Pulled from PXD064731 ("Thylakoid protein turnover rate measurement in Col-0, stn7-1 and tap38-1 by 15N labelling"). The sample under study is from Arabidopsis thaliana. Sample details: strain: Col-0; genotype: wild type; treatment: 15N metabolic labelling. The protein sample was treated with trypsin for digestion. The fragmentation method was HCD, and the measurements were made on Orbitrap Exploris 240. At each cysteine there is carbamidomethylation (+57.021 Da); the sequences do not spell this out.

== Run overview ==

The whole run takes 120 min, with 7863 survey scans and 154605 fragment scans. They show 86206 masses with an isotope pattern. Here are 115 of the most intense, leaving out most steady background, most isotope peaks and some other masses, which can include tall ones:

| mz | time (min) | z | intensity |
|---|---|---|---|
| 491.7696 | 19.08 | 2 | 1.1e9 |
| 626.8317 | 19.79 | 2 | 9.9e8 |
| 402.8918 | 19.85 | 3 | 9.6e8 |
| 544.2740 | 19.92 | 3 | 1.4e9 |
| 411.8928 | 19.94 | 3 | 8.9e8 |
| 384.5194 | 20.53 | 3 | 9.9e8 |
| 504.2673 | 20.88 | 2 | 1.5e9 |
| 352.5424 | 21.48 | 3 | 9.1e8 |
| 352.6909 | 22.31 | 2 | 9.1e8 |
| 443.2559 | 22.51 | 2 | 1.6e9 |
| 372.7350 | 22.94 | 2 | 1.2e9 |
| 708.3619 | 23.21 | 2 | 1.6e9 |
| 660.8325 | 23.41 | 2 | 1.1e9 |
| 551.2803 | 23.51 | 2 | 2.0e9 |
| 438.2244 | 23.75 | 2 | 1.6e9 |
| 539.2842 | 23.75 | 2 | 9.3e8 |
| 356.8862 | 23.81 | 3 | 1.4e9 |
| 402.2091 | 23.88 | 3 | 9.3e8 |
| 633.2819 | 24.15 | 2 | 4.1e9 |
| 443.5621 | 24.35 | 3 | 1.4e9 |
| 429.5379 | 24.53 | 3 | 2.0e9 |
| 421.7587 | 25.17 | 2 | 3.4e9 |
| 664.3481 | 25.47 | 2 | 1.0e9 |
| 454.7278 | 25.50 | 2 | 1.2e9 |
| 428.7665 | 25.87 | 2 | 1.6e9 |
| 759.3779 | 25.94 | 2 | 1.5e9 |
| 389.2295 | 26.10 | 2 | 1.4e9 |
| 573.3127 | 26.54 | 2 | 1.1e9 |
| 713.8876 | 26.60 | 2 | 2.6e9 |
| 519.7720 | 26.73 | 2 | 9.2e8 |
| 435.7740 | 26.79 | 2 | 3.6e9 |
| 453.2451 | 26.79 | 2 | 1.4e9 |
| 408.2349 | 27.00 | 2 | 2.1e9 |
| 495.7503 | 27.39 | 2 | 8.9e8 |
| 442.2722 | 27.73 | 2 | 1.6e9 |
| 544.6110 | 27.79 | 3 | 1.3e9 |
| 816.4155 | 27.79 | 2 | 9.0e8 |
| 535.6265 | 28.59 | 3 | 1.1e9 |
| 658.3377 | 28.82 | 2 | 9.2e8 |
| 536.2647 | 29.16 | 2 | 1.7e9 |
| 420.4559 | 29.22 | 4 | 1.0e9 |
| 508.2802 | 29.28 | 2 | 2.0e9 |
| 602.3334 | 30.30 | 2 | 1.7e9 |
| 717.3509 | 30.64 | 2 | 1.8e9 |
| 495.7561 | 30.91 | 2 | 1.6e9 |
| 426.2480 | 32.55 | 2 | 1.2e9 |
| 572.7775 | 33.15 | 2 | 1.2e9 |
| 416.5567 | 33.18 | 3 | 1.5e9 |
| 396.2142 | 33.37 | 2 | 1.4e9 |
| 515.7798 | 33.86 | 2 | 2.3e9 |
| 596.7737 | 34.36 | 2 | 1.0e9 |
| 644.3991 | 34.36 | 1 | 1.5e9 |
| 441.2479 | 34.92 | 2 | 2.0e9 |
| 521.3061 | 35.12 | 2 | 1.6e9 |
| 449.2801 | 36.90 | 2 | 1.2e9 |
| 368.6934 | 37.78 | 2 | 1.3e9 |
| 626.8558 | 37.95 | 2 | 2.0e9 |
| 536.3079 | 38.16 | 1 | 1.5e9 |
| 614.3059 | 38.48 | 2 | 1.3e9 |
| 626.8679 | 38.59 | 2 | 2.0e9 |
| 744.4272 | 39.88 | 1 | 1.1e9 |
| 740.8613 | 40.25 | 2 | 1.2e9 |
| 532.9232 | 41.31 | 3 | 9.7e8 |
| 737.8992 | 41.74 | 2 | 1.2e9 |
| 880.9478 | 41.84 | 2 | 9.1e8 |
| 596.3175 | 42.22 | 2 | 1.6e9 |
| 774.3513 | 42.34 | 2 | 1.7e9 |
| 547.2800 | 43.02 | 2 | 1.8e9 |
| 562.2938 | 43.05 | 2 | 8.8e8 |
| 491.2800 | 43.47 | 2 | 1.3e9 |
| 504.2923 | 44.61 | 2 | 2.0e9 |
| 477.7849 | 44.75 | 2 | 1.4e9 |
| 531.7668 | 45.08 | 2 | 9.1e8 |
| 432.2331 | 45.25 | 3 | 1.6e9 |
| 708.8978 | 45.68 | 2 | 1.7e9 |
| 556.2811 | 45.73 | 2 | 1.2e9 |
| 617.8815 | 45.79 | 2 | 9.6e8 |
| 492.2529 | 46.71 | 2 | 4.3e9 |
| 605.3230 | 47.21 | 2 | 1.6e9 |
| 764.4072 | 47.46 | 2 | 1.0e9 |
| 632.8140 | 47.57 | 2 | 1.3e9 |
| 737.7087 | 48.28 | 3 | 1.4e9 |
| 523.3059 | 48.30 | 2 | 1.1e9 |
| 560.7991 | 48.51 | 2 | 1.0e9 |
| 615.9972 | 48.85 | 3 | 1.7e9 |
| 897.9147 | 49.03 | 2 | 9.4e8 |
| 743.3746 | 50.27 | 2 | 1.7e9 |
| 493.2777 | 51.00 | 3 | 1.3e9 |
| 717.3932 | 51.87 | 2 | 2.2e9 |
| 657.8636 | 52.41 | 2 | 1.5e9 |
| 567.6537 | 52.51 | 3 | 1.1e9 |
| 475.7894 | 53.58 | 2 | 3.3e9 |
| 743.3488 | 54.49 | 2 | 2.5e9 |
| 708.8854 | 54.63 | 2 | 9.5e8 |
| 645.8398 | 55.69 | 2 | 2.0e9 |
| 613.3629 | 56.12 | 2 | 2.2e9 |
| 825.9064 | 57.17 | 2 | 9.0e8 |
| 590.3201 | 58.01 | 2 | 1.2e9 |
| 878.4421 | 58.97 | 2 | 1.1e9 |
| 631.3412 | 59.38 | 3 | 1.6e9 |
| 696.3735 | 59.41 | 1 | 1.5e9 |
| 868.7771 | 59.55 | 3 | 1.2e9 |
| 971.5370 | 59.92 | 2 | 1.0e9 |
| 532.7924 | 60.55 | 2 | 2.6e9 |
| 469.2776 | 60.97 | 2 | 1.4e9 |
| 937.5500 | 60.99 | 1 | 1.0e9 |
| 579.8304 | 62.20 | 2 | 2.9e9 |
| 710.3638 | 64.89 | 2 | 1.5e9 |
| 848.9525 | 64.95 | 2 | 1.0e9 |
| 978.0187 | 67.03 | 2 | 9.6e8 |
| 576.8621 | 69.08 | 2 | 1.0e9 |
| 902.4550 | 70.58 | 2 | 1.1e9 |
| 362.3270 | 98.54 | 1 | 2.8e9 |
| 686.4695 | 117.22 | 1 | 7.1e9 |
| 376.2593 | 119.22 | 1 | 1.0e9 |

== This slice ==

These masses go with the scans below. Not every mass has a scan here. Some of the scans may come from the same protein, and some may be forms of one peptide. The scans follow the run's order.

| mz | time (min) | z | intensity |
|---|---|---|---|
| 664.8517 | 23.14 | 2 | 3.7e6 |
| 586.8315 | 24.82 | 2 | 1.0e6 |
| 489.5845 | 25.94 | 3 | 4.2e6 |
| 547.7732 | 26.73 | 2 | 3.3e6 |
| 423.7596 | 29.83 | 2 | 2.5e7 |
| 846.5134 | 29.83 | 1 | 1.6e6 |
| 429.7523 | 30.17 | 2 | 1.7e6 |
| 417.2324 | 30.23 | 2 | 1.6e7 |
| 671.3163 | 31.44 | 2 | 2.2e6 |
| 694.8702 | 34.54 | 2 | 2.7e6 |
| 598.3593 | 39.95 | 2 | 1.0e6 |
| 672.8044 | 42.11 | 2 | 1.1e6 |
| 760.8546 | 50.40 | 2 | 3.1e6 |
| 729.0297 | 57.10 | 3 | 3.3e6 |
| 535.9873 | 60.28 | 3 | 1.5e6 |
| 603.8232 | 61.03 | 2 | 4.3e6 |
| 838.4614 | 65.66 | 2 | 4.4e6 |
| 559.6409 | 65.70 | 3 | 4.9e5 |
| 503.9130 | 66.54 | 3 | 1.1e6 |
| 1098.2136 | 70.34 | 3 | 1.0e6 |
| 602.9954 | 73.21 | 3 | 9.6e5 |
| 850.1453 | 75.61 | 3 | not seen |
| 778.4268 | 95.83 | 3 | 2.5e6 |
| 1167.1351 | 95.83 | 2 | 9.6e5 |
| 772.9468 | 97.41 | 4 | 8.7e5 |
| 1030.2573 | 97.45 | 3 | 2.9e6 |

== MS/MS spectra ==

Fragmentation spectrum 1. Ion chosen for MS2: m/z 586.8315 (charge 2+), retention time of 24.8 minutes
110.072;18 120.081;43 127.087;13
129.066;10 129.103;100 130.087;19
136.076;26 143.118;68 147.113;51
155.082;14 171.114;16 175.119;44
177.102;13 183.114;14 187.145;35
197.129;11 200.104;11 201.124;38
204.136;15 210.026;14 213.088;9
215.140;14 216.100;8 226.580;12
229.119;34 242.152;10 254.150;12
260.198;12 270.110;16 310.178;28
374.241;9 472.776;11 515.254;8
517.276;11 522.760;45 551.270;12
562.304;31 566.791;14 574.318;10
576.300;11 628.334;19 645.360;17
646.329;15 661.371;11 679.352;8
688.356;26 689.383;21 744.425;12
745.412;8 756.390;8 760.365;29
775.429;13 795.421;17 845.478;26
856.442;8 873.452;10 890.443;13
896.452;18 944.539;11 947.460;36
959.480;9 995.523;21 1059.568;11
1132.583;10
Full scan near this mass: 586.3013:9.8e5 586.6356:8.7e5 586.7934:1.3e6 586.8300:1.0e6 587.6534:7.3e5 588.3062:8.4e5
Matched peaks:
y(1) +K	147.113
y(2) +G	204.136
y(5) +DKE	576.300
y(6) +I	689.383
y(8) +GV	845.478
y(9) +V	944.539
y(9)++	472.776
y(10) +D	1059.568
b(2) +ID	229.119
y(1)-H2O	129.103
y(1)-NH3	130.087
b(3)-H2O	310.178
a(2)	201.124
Potential peptides:
1. IDVGVIDKEGK | very strong

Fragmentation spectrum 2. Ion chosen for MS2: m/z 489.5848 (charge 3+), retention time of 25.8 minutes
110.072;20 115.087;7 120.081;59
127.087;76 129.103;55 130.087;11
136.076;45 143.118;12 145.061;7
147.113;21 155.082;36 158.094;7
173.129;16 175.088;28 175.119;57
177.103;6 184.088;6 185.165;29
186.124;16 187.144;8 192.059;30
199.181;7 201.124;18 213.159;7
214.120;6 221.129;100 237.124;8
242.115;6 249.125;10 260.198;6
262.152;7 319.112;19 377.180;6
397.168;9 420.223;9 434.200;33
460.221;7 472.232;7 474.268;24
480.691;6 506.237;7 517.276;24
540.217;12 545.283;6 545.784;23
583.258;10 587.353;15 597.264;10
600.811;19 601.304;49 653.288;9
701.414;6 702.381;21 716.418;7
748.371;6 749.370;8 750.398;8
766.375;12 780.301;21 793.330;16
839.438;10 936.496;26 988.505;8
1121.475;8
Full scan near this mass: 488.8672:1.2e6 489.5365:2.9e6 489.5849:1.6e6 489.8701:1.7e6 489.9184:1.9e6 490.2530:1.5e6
Matched peaks:
y(1) +R	175.119
y(9)++	517.276
y(10)++ +G	545.784
b(3) +YNV	377.180
b(4) +G	434.200
y(1)-NH3	158.094
b(6)-NH3	601.304
imm Y	136.076
Potential peptides:
1. YNVGLALGESKCR | weak
2. IDGKRVTACSTMK | very weak

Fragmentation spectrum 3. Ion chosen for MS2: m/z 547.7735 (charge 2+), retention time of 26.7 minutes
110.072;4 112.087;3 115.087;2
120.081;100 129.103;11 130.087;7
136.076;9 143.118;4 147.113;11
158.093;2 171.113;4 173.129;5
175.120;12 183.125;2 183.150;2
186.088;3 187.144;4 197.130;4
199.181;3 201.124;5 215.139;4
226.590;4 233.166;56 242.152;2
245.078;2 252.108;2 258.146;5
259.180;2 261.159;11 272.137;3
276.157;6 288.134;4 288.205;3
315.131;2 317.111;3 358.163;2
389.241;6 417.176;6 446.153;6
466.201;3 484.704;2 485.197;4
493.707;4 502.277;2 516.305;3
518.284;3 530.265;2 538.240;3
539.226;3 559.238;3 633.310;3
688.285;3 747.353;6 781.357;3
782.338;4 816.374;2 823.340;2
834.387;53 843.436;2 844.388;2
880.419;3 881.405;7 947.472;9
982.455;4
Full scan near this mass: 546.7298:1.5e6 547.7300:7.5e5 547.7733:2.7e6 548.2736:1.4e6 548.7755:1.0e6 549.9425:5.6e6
Matched peaks:
y(1) +K	147.113
y(2) +E	276.157
y(3) +L	389.241
y(4) +E	518.284
y(5) +D	633.310
y(6) +N	747.353
y(7) +S	834.387
y(8) +L	947.472
b(2) +FL	261.159
y(1)-H2O	129.103
y(1)-NH3	130.087
y(2)-H2O	258.146
y(7)-H2O	816.374
a(2)	233.166
internal LS-CO	173.129
internal LS	201.124
internal DE	245.078
internal SND	317.111
internal DEL	358.163
internal SNDE	446.153
imm F	120.081
Potential peptides:
1. FLSNDELEK | very strong

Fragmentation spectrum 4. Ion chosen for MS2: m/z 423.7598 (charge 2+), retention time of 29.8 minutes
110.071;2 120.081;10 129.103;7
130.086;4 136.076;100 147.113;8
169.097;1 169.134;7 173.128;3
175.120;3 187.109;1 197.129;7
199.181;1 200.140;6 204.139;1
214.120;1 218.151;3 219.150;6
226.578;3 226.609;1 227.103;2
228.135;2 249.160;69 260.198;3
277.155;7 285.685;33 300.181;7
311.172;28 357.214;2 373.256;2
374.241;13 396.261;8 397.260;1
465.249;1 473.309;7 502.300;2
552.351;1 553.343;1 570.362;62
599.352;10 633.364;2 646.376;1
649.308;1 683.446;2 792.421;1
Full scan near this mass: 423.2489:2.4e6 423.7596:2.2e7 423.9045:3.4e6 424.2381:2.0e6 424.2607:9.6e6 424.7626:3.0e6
Matched peaks:
y(1) +K	147.113
y(2) +I	260.198
y(3) +N	374.241
y(4) +V	473.309
y(5) +P	570.362
y(5)++	285.685
y(6) +L	683.446
b(2) +YL	277.155
y(1)-H2O	129.103
y(1)-NH3	130.086
y(3)-NH3	357.214
a(2)	249.160
internal PV-CO	169.134
internal PV	197.129
internal NI-CO	200.140
internal VN	214.120
internal NI	228.135
internal PVN	311.172
imm Y	136.076
Potential peptides:
1. YLPVNIK | very strong

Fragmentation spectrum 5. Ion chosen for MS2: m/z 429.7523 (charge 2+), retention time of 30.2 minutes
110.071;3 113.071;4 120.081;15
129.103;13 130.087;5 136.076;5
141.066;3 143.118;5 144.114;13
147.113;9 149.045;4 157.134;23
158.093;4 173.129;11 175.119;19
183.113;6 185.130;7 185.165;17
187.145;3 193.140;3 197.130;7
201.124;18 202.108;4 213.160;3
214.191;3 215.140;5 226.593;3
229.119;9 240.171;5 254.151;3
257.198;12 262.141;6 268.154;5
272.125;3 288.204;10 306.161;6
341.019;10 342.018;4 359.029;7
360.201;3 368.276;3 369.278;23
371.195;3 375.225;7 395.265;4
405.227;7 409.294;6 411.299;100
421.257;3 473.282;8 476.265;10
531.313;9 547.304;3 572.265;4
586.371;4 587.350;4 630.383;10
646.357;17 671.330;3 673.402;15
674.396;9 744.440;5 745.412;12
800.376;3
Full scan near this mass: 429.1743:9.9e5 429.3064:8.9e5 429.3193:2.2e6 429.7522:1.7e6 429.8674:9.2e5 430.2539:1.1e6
Relative to scan 1, the neutral mass is about 314.16 Da lighter. Shared peaks include scan 1's b(2) and y(1). Shifted by that mass: scan 1's y(5) to 262.141 (y(2) here), y(6) to 375.225 (y(3) here), y(8) to 531.313 (y(5) here), y(9) to 630.383 (y(6) here), y(10) to 745.412 (y(7) here).
Matched peaks:
y(1) +K	147.113
y(2) +D	262.141
y(3) +I	375.225
y(5) +GV	531.313
y(6) +V	630.383
y(7) +D	745.412
b(2) +ID	229.119
y(1)-H2O	129.103
y(1)-NH3	130.087
a(2)	201.124
Potential peptides:
1. IDVGVIDK | strong

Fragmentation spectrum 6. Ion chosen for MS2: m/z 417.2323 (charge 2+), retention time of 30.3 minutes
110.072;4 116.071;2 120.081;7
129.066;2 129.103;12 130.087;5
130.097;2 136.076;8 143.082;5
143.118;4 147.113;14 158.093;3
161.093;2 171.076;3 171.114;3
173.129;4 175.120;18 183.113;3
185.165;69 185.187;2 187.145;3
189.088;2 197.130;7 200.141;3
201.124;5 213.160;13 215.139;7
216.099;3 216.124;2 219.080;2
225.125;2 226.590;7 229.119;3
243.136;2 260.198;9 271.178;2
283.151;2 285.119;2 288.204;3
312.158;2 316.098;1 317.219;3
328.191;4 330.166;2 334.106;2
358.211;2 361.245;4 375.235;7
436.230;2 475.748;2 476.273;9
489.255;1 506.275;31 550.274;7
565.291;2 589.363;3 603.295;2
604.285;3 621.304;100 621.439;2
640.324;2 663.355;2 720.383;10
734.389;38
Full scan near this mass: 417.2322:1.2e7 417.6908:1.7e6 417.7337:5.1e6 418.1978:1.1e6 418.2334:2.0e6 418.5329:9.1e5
Matched peaks:
y(1) +R	175.120
y(2) +I	288.204
y(3) +S	375.235
y(4) +M	506.275
y(5) +D	621.304
y(6) +L	734.389
b(2) +VL	213.160
b(3) +D	328.191
y(1)-NH3	158.093
y(2)-NH3	271.178
y(3)-NH3	358.211
y(4)-NH3	489.255
y(5)-H2O	603.295
a(2)	185.165
internal SI-CO	173.129
internal SI-H2O	183.113
internal SI	201.124
internal MS	219.080
internal LD	229.119
internal DMS-H2O	316.098
internal DMS	334.106
Potential peptides:
1. VLDMSIR | strong

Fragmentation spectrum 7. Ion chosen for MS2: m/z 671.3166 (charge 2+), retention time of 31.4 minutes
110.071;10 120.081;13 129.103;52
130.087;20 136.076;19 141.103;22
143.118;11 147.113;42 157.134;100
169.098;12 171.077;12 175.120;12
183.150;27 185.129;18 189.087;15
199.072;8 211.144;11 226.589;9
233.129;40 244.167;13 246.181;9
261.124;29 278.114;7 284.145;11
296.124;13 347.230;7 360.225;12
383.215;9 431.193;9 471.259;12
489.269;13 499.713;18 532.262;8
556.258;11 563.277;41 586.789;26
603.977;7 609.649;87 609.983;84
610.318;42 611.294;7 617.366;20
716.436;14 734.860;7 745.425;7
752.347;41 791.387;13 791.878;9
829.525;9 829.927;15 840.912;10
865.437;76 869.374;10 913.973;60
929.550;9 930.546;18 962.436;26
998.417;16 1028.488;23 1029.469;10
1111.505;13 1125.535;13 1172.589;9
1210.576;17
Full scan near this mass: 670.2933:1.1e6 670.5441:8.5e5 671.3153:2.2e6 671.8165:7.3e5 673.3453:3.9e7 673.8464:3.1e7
Matched peaks:
y(1) +K	147.113
y(2) +V	246.181
y(3) +T	347.230
y(6) +CNM	752.347
y(7) +I	865.437
y(8) +Y	1028.488
y(9) +P	1125.535
y(9)++	563.277
y(1)-H2O	129.103
y(1)-NH3	130.087
b(2)-H2O	199.072
b(3)-H2O	296.124
a(2)	189.087
imm Y	136.076
Potential peptides:
1. ESPYICNMTVK | very strong

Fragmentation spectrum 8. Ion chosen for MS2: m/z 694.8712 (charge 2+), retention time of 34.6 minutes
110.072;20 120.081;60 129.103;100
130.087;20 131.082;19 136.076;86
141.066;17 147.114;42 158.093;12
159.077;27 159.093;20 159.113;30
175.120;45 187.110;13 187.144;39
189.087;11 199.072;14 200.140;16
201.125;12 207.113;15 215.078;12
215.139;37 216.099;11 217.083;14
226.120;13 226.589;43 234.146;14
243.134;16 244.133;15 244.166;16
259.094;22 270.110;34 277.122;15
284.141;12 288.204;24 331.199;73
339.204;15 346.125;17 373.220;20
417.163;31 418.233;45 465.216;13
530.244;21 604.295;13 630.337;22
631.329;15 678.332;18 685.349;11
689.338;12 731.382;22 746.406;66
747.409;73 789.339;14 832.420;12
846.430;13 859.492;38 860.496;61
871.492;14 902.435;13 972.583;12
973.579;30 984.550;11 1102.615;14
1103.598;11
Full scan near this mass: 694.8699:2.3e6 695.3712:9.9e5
Matched peaks:
y(1) +K	147.114
y(2) +S	234.146
y(3) +P	331.199
y(4) +S	418.233
y(7) +SQI	746.406
y(8) +I	859.492
y(9) +L	972.583
b(2) +AS	159.077
b(4) +EE	417.163
b(5) +L	530.244
y(1)-H2O	129.103
y(1)-NH3	130.087
b(2)-H2O	141.066
b(3)-H2O	270.110
a(2)	131.082
internal SEE	346.125
Potential peptides:
1. ASEELISQISPSK | very strong

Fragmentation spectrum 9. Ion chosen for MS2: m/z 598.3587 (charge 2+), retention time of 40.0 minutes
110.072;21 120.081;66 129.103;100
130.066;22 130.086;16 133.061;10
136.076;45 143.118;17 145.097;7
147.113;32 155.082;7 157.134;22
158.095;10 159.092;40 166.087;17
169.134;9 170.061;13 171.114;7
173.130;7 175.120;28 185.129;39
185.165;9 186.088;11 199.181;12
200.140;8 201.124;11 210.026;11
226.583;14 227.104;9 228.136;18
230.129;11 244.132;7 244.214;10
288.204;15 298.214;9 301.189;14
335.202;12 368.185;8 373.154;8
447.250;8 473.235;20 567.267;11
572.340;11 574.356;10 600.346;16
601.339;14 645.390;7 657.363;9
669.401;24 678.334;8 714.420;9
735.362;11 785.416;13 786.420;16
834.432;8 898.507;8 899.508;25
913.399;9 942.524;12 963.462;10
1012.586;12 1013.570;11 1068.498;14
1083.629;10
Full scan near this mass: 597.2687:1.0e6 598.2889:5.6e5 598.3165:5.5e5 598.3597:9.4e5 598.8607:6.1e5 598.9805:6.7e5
Matched peaks:
y(1) +K	147.113
y(3) +GP	301.189
y(6) +QVE	657.363
y(7) +Q	785.416
y(8) +L	898.507
b(2) +IA	185.129
b(3) +L	298.214
y(1)-H2O	129.103
y(1)-NH3	130.086
a(2)	157.134
Potential peptides:
1. IALLQQVEGPK | strong

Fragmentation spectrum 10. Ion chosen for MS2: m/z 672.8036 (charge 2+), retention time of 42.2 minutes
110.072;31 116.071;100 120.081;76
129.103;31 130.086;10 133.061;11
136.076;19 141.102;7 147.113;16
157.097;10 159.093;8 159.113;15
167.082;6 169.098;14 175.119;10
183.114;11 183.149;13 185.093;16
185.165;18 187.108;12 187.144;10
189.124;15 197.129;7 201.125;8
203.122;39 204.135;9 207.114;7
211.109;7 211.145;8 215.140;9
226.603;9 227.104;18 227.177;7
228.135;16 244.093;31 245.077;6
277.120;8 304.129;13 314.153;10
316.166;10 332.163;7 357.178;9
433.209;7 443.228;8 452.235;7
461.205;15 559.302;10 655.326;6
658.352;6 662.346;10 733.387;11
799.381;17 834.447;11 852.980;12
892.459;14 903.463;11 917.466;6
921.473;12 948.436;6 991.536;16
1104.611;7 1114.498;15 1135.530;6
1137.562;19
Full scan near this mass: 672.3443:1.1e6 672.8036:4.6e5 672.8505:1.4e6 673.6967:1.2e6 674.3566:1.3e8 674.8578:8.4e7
Matched peaks:
y(1) +K	147.113
y(6)	799.381
y(9) +DEA	1114.498
y(1)-H2O	129.103
y(1)-NH3	130.086
a(2)	203.122
internal APF	316.166
imm F	120.081
imm Y	136.076
Potential peptides:
1. MVDEAPFNMYK | strong

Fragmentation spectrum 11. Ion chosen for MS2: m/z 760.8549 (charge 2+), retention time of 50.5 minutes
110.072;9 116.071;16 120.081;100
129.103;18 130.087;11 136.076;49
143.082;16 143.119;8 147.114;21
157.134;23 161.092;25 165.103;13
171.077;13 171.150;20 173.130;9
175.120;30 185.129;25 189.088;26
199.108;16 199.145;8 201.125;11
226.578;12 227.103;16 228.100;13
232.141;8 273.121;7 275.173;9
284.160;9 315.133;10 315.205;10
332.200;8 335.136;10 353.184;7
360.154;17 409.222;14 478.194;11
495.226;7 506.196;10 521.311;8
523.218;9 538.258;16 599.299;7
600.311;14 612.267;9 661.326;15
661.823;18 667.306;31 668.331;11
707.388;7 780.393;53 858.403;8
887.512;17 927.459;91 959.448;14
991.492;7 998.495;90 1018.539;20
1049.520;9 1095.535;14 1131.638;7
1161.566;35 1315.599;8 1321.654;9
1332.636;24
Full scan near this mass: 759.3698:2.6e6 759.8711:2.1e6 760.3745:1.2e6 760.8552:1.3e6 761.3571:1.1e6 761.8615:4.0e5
Matched peaks:
y(1) +R	175.120
y(3) +SF	409.222
y(4) +E	538.258
y(5) +E	667.306
y(6) +L	780.393
y(7) +F	927.459
y(8) +A	998.495
y(9) +Y	1161.566
y(11) +GN	1332.636
b(2) +ST	189.088
b(4) +GN	360.154
b(5) +Y	523.218
y(11)-NH3	1315.599
b(2)-H2O	171.077
b(3)-H2O	228.100
b(5)-NH3	506.196
a(2)	161.092
a(5)	495.226
internal TGN	273.121
internal AFL	332.200
internal GNY	335.136
imm F	120.081
imm Y	136.076
Potential peptides:
1. STGNYAFLEESFR | very strong

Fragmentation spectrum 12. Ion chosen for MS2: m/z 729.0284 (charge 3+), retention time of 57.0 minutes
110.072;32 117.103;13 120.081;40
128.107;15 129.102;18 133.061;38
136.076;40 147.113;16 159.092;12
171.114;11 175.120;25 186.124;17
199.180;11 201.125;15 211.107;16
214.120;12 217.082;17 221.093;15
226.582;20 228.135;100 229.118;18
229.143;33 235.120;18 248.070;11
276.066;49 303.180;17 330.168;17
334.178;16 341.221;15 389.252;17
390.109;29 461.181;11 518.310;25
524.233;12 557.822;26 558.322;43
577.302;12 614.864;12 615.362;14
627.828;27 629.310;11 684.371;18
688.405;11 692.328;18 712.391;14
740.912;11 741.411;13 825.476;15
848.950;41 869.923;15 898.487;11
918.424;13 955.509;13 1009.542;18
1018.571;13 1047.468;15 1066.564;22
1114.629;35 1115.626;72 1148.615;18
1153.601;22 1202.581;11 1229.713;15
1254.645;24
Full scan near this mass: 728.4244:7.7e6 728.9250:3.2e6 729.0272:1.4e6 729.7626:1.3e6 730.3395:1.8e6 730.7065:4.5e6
Matched peaks:
y(1) +R	175.120
y(3) +IT	389.252
y(6) +AID	688.405
y(9) +PSH	1009.542
y(10) +G	1066.564
y(11) +S	1153.601
y(11)++	577.302
y(12) +T	1254.645
y(12)++	627.828
y(13)++ +L	684.371
y(14)++ +L	740.912
y(16)++ +SE	848.950
y(17)++ +V	898.487
y(18)++ +N	955.509
b(2) +DC	276.066
b(3) +N	390.109
y(3)-H2O++	186.124
a(2)	248.070
internal SEL	330.168
internal CNVS	461.181
imm H	110.072
y(14)++ 13C	741.411
Potential peptides:
1. DCNVSELLTSGPSHAIDITR | very strong

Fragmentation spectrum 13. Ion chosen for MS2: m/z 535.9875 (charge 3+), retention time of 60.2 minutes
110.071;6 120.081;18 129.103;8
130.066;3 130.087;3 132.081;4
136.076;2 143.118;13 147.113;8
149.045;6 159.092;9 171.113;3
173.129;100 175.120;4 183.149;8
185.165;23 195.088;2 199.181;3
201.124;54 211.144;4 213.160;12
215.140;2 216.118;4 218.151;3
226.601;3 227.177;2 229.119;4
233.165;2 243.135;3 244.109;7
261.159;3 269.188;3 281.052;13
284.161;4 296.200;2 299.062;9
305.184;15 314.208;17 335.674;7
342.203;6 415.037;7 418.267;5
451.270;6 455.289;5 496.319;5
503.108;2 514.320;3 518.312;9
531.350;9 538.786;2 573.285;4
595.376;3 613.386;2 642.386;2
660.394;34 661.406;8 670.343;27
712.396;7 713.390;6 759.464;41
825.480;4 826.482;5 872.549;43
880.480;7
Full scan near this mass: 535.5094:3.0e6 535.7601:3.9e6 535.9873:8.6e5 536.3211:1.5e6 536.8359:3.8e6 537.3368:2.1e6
Matched peaks:
y(1) +K	147.113
y(5)	573.285
y(6) +P	670.343
y(6)++	335.674
y(8) +PL	880.480
b(2) +VL	213.160
b(5) +VTT	514.320
b(6) +V	613.386
y(1)-H2O	129.103
y(1)-NH3	130.087
y(2)-NH3++	130.066
b(5)-H2O	496.319
b(6)-H2O	595.376
a(2)	185.165
Potential peptides:
1. VLVTTVIPLPPAEEK | very strong
Probable second peptide in the scan: SLLVELISAK/2 at m/z 536.84, with b(2) 201.124, y(2) 218.151, y(3) 305.184, b(3) 314.208, y(4) 418.267, y(5) 531.350, y(6) 660.394, y(7) 759.464, y(8) 872.549

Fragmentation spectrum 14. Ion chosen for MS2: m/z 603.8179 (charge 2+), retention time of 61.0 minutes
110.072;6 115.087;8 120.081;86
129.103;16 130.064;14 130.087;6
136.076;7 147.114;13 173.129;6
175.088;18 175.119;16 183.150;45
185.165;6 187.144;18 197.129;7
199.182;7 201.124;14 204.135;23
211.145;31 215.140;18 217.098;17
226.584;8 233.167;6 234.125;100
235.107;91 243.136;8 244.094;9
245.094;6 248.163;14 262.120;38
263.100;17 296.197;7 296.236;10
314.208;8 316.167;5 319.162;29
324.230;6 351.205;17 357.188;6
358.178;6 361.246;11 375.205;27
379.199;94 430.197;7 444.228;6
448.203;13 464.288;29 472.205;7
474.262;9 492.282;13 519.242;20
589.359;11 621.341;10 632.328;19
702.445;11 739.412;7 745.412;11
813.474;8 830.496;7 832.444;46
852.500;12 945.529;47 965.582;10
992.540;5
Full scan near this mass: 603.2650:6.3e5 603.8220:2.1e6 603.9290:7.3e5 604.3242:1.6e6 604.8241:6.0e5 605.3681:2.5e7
Matched peaks:
y(1) +K	147.114
y(2) +G	204.135
y(3) +N(deam)	319.162
y(4) +E	448.203
y(5) +A	519.242
y(6) +L	632.328
y(7) +L	745.412
y(8) +S	832.444
y(9) +L	945.529
b(2) +NF	262.120
b(3) +L	375.205
y(1)-H2O	129.103
y(1)-NH3	130.087
y(4)-H2O	430.197
b(2)-NH3	245.094
b(3)-NH3	358.178
b(4)-H2O	444.228
a(2)	234.125
internal LS-CO	173.129
internal LS	201.124
internal LSL-H2O	296.197
internal LSL	314.208
imm F	120.081
Potential peptides:
1. NFLSLLAEN(deam)GK | strong

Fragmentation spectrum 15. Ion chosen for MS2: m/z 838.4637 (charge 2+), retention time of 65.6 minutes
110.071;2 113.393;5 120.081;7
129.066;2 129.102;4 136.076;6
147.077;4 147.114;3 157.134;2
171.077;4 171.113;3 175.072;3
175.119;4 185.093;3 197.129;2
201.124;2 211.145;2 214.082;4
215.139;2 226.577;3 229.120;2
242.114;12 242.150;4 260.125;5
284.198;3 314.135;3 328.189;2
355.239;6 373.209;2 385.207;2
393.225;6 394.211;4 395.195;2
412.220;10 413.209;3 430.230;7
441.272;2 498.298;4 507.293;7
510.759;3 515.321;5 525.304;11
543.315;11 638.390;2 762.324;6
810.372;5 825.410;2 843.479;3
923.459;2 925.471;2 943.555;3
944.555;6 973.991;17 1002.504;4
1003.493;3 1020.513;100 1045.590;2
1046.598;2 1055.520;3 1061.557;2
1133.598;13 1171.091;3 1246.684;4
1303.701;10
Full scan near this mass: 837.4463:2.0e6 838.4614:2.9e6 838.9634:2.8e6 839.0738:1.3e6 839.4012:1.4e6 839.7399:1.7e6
Matched peaks:
y(1) +R	175.119
y(3) +FA	393.225
y(8)	810.372
y(9) +L	923.459
y(10) +P	1020.513
y(10)++	510.759
y(11) +I	1133.598
y(12) +L	1246.684
y(13) +G	1303.701
b(3) +STA	260.125
b(4) +L	373.209
b(5) +G	430.230
b(6) +L	543.315
y(10)-H2O	1002.504
y(10)-NH3	1003.493
b(2)-H2O	171.077
b(3)-H2O	242.114
b(5)-H2O	412.220
b(6)-H2O	525.304
b(7)-H2O	638.390
a(6)	515.321
internal LG	171.113
internal IP	211.145
internal ALG	242.150
internal LGL	284.198
imm F	120.081
Potential peptides:
1. STALGLIPLGTGSDFAR | very strong

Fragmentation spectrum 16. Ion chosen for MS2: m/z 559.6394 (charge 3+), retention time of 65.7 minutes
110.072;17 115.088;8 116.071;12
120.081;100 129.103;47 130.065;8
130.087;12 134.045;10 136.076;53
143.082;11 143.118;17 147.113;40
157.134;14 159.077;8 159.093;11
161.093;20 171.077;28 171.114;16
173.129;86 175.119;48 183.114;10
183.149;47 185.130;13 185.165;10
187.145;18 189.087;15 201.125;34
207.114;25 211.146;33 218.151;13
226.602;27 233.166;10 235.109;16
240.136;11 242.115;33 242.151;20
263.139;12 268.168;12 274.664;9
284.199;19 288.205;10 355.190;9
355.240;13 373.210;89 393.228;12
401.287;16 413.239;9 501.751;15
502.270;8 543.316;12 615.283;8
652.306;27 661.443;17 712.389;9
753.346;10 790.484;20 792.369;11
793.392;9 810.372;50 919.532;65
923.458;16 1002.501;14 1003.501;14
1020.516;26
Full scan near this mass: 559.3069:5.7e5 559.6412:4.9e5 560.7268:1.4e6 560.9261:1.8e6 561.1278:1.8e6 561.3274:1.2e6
Matched peaks:
y(1) +R	175.119
y(3) +FA	393.228
y(6) +GSD	652.306
y(7) +T	753.346
y(8) +G	810.372
y(9) +L	923.458
y(10) +P	1020.516
b(2) +ST	189.087
b(4) +AL	373.210
b(6) +GL	543.316
y(8)-H2O	792.369
y(10)-H2O	1002.501
y(10)-NH3	1003.501
y(10)-H2O++	501.751
b(2)-H2O	171.077
b(3)-H2O	242.115
a(2)	161.093
internal ALG	242.151
internal PLG	268.168
internal LGL	284.199
imm F	120.081
Potential peptides:
1. STALGLIPLGTGSDFAR isolated at M+1 | very strong

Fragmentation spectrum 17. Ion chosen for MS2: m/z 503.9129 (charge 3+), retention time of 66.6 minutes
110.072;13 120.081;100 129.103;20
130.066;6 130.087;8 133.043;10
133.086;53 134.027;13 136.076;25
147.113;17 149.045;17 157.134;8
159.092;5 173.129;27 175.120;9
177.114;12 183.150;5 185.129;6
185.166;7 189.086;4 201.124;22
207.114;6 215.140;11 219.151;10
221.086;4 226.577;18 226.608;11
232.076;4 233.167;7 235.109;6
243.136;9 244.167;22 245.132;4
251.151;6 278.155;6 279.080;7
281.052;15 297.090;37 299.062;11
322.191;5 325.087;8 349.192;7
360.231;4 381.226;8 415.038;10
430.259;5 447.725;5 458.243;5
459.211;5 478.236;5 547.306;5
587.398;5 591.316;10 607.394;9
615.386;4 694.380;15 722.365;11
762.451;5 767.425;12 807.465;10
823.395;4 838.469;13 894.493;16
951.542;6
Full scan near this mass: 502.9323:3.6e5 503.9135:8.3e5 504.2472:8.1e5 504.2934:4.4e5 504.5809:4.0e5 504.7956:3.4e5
Matched peaks:
y(1) +K	147.113
y(2) +M	278.155
y(3) +A	349.192
y(4) +E	478.236
y(5) +I	591.316
y(6) +M	722.365
b(2) +IE	243.136
b(4) +TD	459.211
y(1)-H2O	129.103
y(1)-NH3	130.087
a(2)	215.140
Potential peptides:
1. IETDLSEMIEAMK | strong

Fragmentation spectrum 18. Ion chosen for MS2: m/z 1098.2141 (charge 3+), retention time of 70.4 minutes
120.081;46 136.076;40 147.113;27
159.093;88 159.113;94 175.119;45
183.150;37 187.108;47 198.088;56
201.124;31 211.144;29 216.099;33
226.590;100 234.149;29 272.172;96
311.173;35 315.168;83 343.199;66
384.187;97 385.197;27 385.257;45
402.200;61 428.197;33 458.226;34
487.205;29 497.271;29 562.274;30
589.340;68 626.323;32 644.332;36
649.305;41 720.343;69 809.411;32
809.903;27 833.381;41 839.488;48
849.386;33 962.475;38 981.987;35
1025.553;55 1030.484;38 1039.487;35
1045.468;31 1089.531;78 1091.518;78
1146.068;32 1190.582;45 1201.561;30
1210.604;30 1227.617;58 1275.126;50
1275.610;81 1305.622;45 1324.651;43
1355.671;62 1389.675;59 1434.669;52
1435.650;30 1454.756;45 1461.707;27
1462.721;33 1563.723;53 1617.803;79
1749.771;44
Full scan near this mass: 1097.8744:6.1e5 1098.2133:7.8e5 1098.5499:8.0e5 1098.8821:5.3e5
Matched peaks:
y(1) +R	175.119
y(2) +P	272.172
y(3) +L	385.257
y(5) +GF	589.340
y(7) +HL	839.488
y(9) +GE	1025.553
y(11) +SD	1227.617
y(12) +Q	1355.671
y(13) +V	1454.756
y(14) +Y	1617.803
y(14)++	809.411
y(20)++	1089.531
y(21)++ +I	1146.068
y(22)++ +E	1210.604
y(23)++ +E	1275.126
y(24)++ +V	1324.651
b(2) +SV	187.108
b(3) +Q	315.168
b(4) +S	402.200
b(6) +IE	644.332
y(6)-NH3++	343.199
y(10)-NH3++	562.274
y(19)-NH3++	1030.484
b(4)-H2O	384.187
b(5)-H2O	497.271
b(6)-H2O	626.323
a(2)	159.113
internal LP-CO	183.150
internal QS-H2O	198.088
internal SI	201.124
internal LP	211.144
internal QS	216.099
internal QSIE	458.226
internal EVEE	487.205
imm F	120.081
imm Y	136.076
Potential peptides:
1. SVQSIEVEEITDSGSIYVQSDGEHLGFLPR isolated at M+1 | very strong

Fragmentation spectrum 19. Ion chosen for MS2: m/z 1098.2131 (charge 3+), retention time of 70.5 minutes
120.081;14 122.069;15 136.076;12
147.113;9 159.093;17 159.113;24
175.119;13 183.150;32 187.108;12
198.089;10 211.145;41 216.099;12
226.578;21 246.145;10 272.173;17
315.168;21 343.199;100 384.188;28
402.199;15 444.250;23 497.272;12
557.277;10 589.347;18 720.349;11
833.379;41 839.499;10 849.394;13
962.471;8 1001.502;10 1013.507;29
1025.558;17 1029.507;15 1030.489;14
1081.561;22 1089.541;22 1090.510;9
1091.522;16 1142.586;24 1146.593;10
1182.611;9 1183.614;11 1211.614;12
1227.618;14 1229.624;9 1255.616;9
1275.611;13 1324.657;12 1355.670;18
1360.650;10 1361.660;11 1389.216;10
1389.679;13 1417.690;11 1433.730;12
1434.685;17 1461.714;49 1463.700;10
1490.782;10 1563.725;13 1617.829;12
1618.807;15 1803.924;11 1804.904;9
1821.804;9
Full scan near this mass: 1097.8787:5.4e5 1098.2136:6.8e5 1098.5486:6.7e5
Matched peaks:
y(1) +R	175.119
y(2) +P	272.173
y(5) +GFL	589.347
y(7) +HL	839.499
y(9) +GE	1025.558
y(11) +SD	1227.618
y(12) +Q	1355.670
y(14) +YV	1617.829
y(20)++	1089.541
y(24)++	1324.657
b(2) +SV	187.108
b(3) +Q	315.168
b(4) +S	402.199
b(9)	1001.502
b(13)	1417.690
y(6)-NH3++	343.199
y(19)-NH3++	1030.489
b(4)-H2O	384.188
b(5)-H2O	497.272
a(2)	159.113
a(13)	1389.679
imm F	120.081
imm Y	136.076
Potential peptides:
1. SVQSIEVEEITDSGSIYVQSDGEHLGFLPR isolated at M+1 | strong

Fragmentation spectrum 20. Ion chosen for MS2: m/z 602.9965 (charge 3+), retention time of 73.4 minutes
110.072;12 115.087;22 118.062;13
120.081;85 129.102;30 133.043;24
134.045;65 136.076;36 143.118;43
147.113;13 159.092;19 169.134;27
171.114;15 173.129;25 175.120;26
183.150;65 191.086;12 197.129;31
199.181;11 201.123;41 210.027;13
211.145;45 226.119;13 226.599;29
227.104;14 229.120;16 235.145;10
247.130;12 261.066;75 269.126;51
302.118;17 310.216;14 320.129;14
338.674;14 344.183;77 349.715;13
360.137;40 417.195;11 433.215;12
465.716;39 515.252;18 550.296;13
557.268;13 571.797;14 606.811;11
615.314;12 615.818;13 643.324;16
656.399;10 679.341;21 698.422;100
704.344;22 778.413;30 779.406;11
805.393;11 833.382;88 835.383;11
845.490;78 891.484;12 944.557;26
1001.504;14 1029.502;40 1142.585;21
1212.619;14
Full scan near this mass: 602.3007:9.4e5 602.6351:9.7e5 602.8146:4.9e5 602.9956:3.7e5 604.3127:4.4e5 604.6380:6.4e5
Matched peaks:
y(1) +K	147.113
y(4) +FQQ	550.296
y(5) +E	679.341
y(6) +V	778.413
y(7) +I	891.484
b(2) +ID	229.120
y(1)-H2O	129.102
a(2)	201.123
imm F	120.081
imm Y	136.076
Potential peptides:
1. IDPSIYGGLIVEFQQK | strong

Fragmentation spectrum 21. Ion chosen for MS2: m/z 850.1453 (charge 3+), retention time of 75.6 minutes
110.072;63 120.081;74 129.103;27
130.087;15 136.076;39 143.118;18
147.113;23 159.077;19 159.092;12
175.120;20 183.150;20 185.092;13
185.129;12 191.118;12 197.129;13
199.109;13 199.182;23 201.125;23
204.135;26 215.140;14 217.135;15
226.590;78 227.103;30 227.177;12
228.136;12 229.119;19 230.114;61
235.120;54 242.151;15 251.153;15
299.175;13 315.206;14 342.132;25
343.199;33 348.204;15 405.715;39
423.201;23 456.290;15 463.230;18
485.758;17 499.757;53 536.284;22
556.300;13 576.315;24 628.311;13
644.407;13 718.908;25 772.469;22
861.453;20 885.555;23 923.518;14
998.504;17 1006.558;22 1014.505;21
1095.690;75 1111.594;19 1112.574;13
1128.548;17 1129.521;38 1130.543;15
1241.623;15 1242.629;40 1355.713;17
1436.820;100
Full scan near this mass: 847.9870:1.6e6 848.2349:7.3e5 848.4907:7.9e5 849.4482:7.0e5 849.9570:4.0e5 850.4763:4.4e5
Matched peaks:
y(1) +R	175.120
y(6)	644.407
y(7) +Q	772.469
y(8) +L	885.555
y(10) +PI	1095.690
y(13) +PED	1436.820
y(13)++	718.908
y(18)++	1006.558
b(4)	423.201
b(5) +I	536.284
b(8) +PEV	861.453
b(9) +H	998.504
b(9)++	499.757
b(10) +I	1111.594
b(10)++	556.300
internal PED	342.132
internal PHI	348.204
internal PEVH	463.230
internal PEVHI	576.315
imm H	110.072
Potential peptides:
1. STPHIPEVHIPEDPILQLVSGLR isolated at M+1 | strong

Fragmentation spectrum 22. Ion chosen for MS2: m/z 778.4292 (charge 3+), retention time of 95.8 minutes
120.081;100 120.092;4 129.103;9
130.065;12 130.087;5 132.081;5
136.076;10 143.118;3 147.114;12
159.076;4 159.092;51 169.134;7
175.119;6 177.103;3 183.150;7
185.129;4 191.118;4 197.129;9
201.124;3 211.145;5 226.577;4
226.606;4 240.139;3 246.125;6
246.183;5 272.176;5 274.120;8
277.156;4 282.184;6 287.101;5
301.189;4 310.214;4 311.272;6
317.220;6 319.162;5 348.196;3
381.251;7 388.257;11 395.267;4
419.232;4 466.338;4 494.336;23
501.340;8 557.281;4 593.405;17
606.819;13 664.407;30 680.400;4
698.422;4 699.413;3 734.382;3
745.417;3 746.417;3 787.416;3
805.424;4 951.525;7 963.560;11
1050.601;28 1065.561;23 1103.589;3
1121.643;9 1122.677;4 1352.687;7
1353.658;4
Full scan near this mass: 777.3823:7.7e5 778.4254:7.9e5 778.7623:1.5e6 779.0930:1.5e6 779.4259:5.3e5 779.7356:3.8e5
Matched peaks:
y(1) +K	147.114
y(2) +V	246.183
y(3) +A	317.220
y(4) +A	388.257
y(5) +I	501.340
y(6) +Y	664.407
y(9) +SWL	1050.601
y(10) +A	1121.643
b(2) +VP	197.129
b(3) +I	310.214
b(4) +A	381.251
b(5) +L	494.336
b(6) +V	593.405
b(10)	951.525
b(11) +N	1065.561
y(1)-H2O	129.103
y(1)-NH3	130.087
b(14)-H2O	1352.687
a(2)	169.134
a(5)	466.338
internal AS	159.076
internal PI-CO	183.150
internal IA	185.129
internal PI	211.145
internal SW-CO	246.125
internal SW	274.120
internal LY	277.156
internal PIA	282.184
internal N(deam)GN	287.101
internal YIA	348.196
internal PIAL	395.267
internal YIAA	419.232
imm F	120.081
imm Y	136.076
imm W	159.092
Potential peptides:
1. VPIALVGEN(deam)GNFASWLYIAAVK | strong
2. VPIALVGENGN(deam)FASWLYIAAVK | very weak

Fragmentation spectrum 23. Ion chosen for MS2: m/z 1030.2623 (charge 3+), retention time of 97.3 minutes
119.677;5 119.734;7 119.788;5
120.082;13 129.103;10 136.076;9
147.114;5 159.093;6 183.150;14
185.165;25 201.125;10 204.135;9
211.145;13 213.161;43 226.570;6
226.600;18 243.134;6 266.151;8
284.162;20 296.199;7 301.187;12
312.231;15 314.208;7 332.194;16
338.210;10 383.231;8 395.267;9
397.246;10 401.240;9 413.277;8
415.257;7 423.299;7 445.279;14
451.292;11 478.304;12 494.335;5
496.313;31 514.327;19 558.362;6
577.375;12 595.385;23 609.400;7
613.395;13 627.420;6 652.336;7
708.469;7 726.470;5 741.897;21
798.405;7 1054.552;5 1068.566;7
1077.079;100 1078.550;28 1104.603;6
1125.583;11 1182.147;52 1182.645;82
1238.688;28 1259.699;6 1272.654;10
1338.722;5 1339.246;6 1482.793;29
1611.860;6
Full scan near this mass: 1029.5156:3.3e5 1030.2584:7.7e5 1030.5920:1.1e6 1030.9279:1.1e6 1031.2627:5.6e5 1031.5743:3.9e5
Against scan 13, this peptide measures about 1482.82 Da heavier. Shared peaks include that scan's b(2), b(5), b(6) and y(1). Shifted by that mass, divided by the ion's charge: that scan's y(6)++ to 1077.079 (y(20)++ here).
Matched peaks:
y(1) +K	147.114
y(2) +G	204.135
y(4) +GA	332.194
y(5) +I	445.279
y(6) +I	558.362
y(12)	1259.699
y(20)++	1077.079
y(22)++ +PL	1182.147
y(23)++ +I	1238.688
b(2) +VL	213.161
b(3) +V	312.231
b(4) +T	413.277
b(5) +T	514.327
b(6) +V	613.395
y(1)-H2O	129.103
y(20)-NH3++	1068.566
b(4)-H2O	395.267
b(5)-H2O	496.313
b(6)-H2O	595.385
b(7)-H2O	708.469
a(2)	185.165
internal IP-CO	183.150
internal VT	201.125
internal IP	211.145
internal EL	243.134
internal PPA	266.151
internal LVT-H2O	296.199
internal LVT	314.208
internal VTTV	401.240
internal LVTT	415.257
internal VIPL	423.299
internal PPAEEK	652.336
y(22)++ 13C	1182.645
Potential peptides:
1. VLVTTVIPLPPAEEKELTETLQEIIGAGK | strong

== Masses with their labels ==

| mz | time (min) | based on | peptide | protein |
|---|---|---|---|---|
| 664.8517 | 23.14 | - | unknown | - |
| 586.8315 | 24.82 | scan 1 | IDVGVIDKEGK | LCKB2 |
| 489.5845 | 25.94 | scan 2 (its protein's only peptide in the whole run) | YNVGLALGESKCR (only a guess) | Curculin-like (Mannose-binding) lectin family protein (Q8GY81), if the peptide is right (rests on one peptide) |
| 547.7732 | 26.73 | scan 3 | FLSNDELEK | GNAT5 |
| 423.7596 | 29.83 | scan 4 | YLPVNIK | RPL15 |
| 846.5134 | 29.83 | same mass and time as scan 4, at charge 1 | YLPVNIK | RPL15 |
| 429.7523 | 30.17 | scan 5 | IDVGVIDK | LCKB2 |
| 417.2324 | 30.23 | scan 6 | VLDMSIR | At5g13450 |
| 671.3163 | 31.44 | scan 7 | ESPYICNMTVK | GNAT5 |
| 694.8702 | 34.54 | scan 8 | ASEELISQISPSK | GNAT5 |
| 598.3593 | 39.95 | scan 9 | IALLQQVEGPK | PUX10 |
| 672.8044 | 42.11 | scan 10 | MVDEAPFNMYK | GNAT5 |
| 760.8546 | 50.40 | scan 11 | STGNYAFLEESFR | GNAT5 |
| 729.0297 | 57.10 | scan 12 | DCNVSELLTSGPSHAIDITR | LCKB2 |
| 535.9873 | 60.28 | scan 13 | VLVTTVIPLPPAEEK | At5g13450 |
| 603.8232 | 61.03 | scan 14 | NFLSLLAEN(deam)GK | At5g13450 |
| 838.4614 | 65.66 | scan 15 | STALGLIPLGTGSDFAR | LCKB2 |
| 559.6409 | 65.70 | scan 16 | STALGLIPLGTGSDFAR isolated at M+1 | LCKB2 |
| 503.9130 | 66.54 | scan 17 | IETDLSEMIEAMK | At5g13450 |
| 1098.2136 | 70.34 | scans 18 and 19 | SVQSIEVEEITDSGSIYVQSDGEHLGFLPR isolated at M+1 | LCKB2 |
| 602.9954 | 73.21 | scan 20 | IDPSIYGGLIVEFQQK | At5g13450 |
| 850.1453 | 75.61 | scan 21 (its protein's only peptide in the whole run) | STPHIPEVHIPEDPILQLVSGLR isolated at M+1 | RTNLB4 (rests on one peptide) |
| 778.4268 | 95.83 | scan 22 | VPIALVGEN(deam)GNFASWLYIAAVK (site uncertain) | At5g13450 |
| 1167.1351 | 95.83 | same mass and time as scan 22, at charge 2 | VPIALVGEN(deam)GNFASWLYIAAVK (site uncertain) | At5g13450 |
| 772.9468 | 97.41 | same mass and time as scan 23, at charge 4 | VLVTTVIPLPPAEEKELTETLQEIIGAGK | At5g13450 |
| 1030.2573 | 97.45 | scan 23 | VLVTTVIPLPPAEEKELTETLQEIIGAGK | At5g13450 |

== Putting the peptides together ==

- Scans 1, 5, 12, 15, 16, 18 and 19: 5 peptides of Sphingoid long-chain bases kinase 2, mitochondrial (LCKB2, O82359). These scans cover residues 85-104, 147-163, 186-196 and 322-351 of its 364 residues.
- Scans 3, 7, 8, 10 and 11: 5 peptides of GCN5-related N-acetyltransferase 5, chloroplastic (GNAT5, Q9LR91). These scans cover residues 67-79, 83-91, 211-221, 236-248 and 256-266 of its 319 residues.
- Scans 6, 13, 14, 17, 20, 22 and 23: 7 peptides of ATP synthase subunit O, mitochondrial (At5g13450, Q96251). These scans cover residues 49-70, 77-89, 127-137, 161-189 and 197-219 of its 238 residues.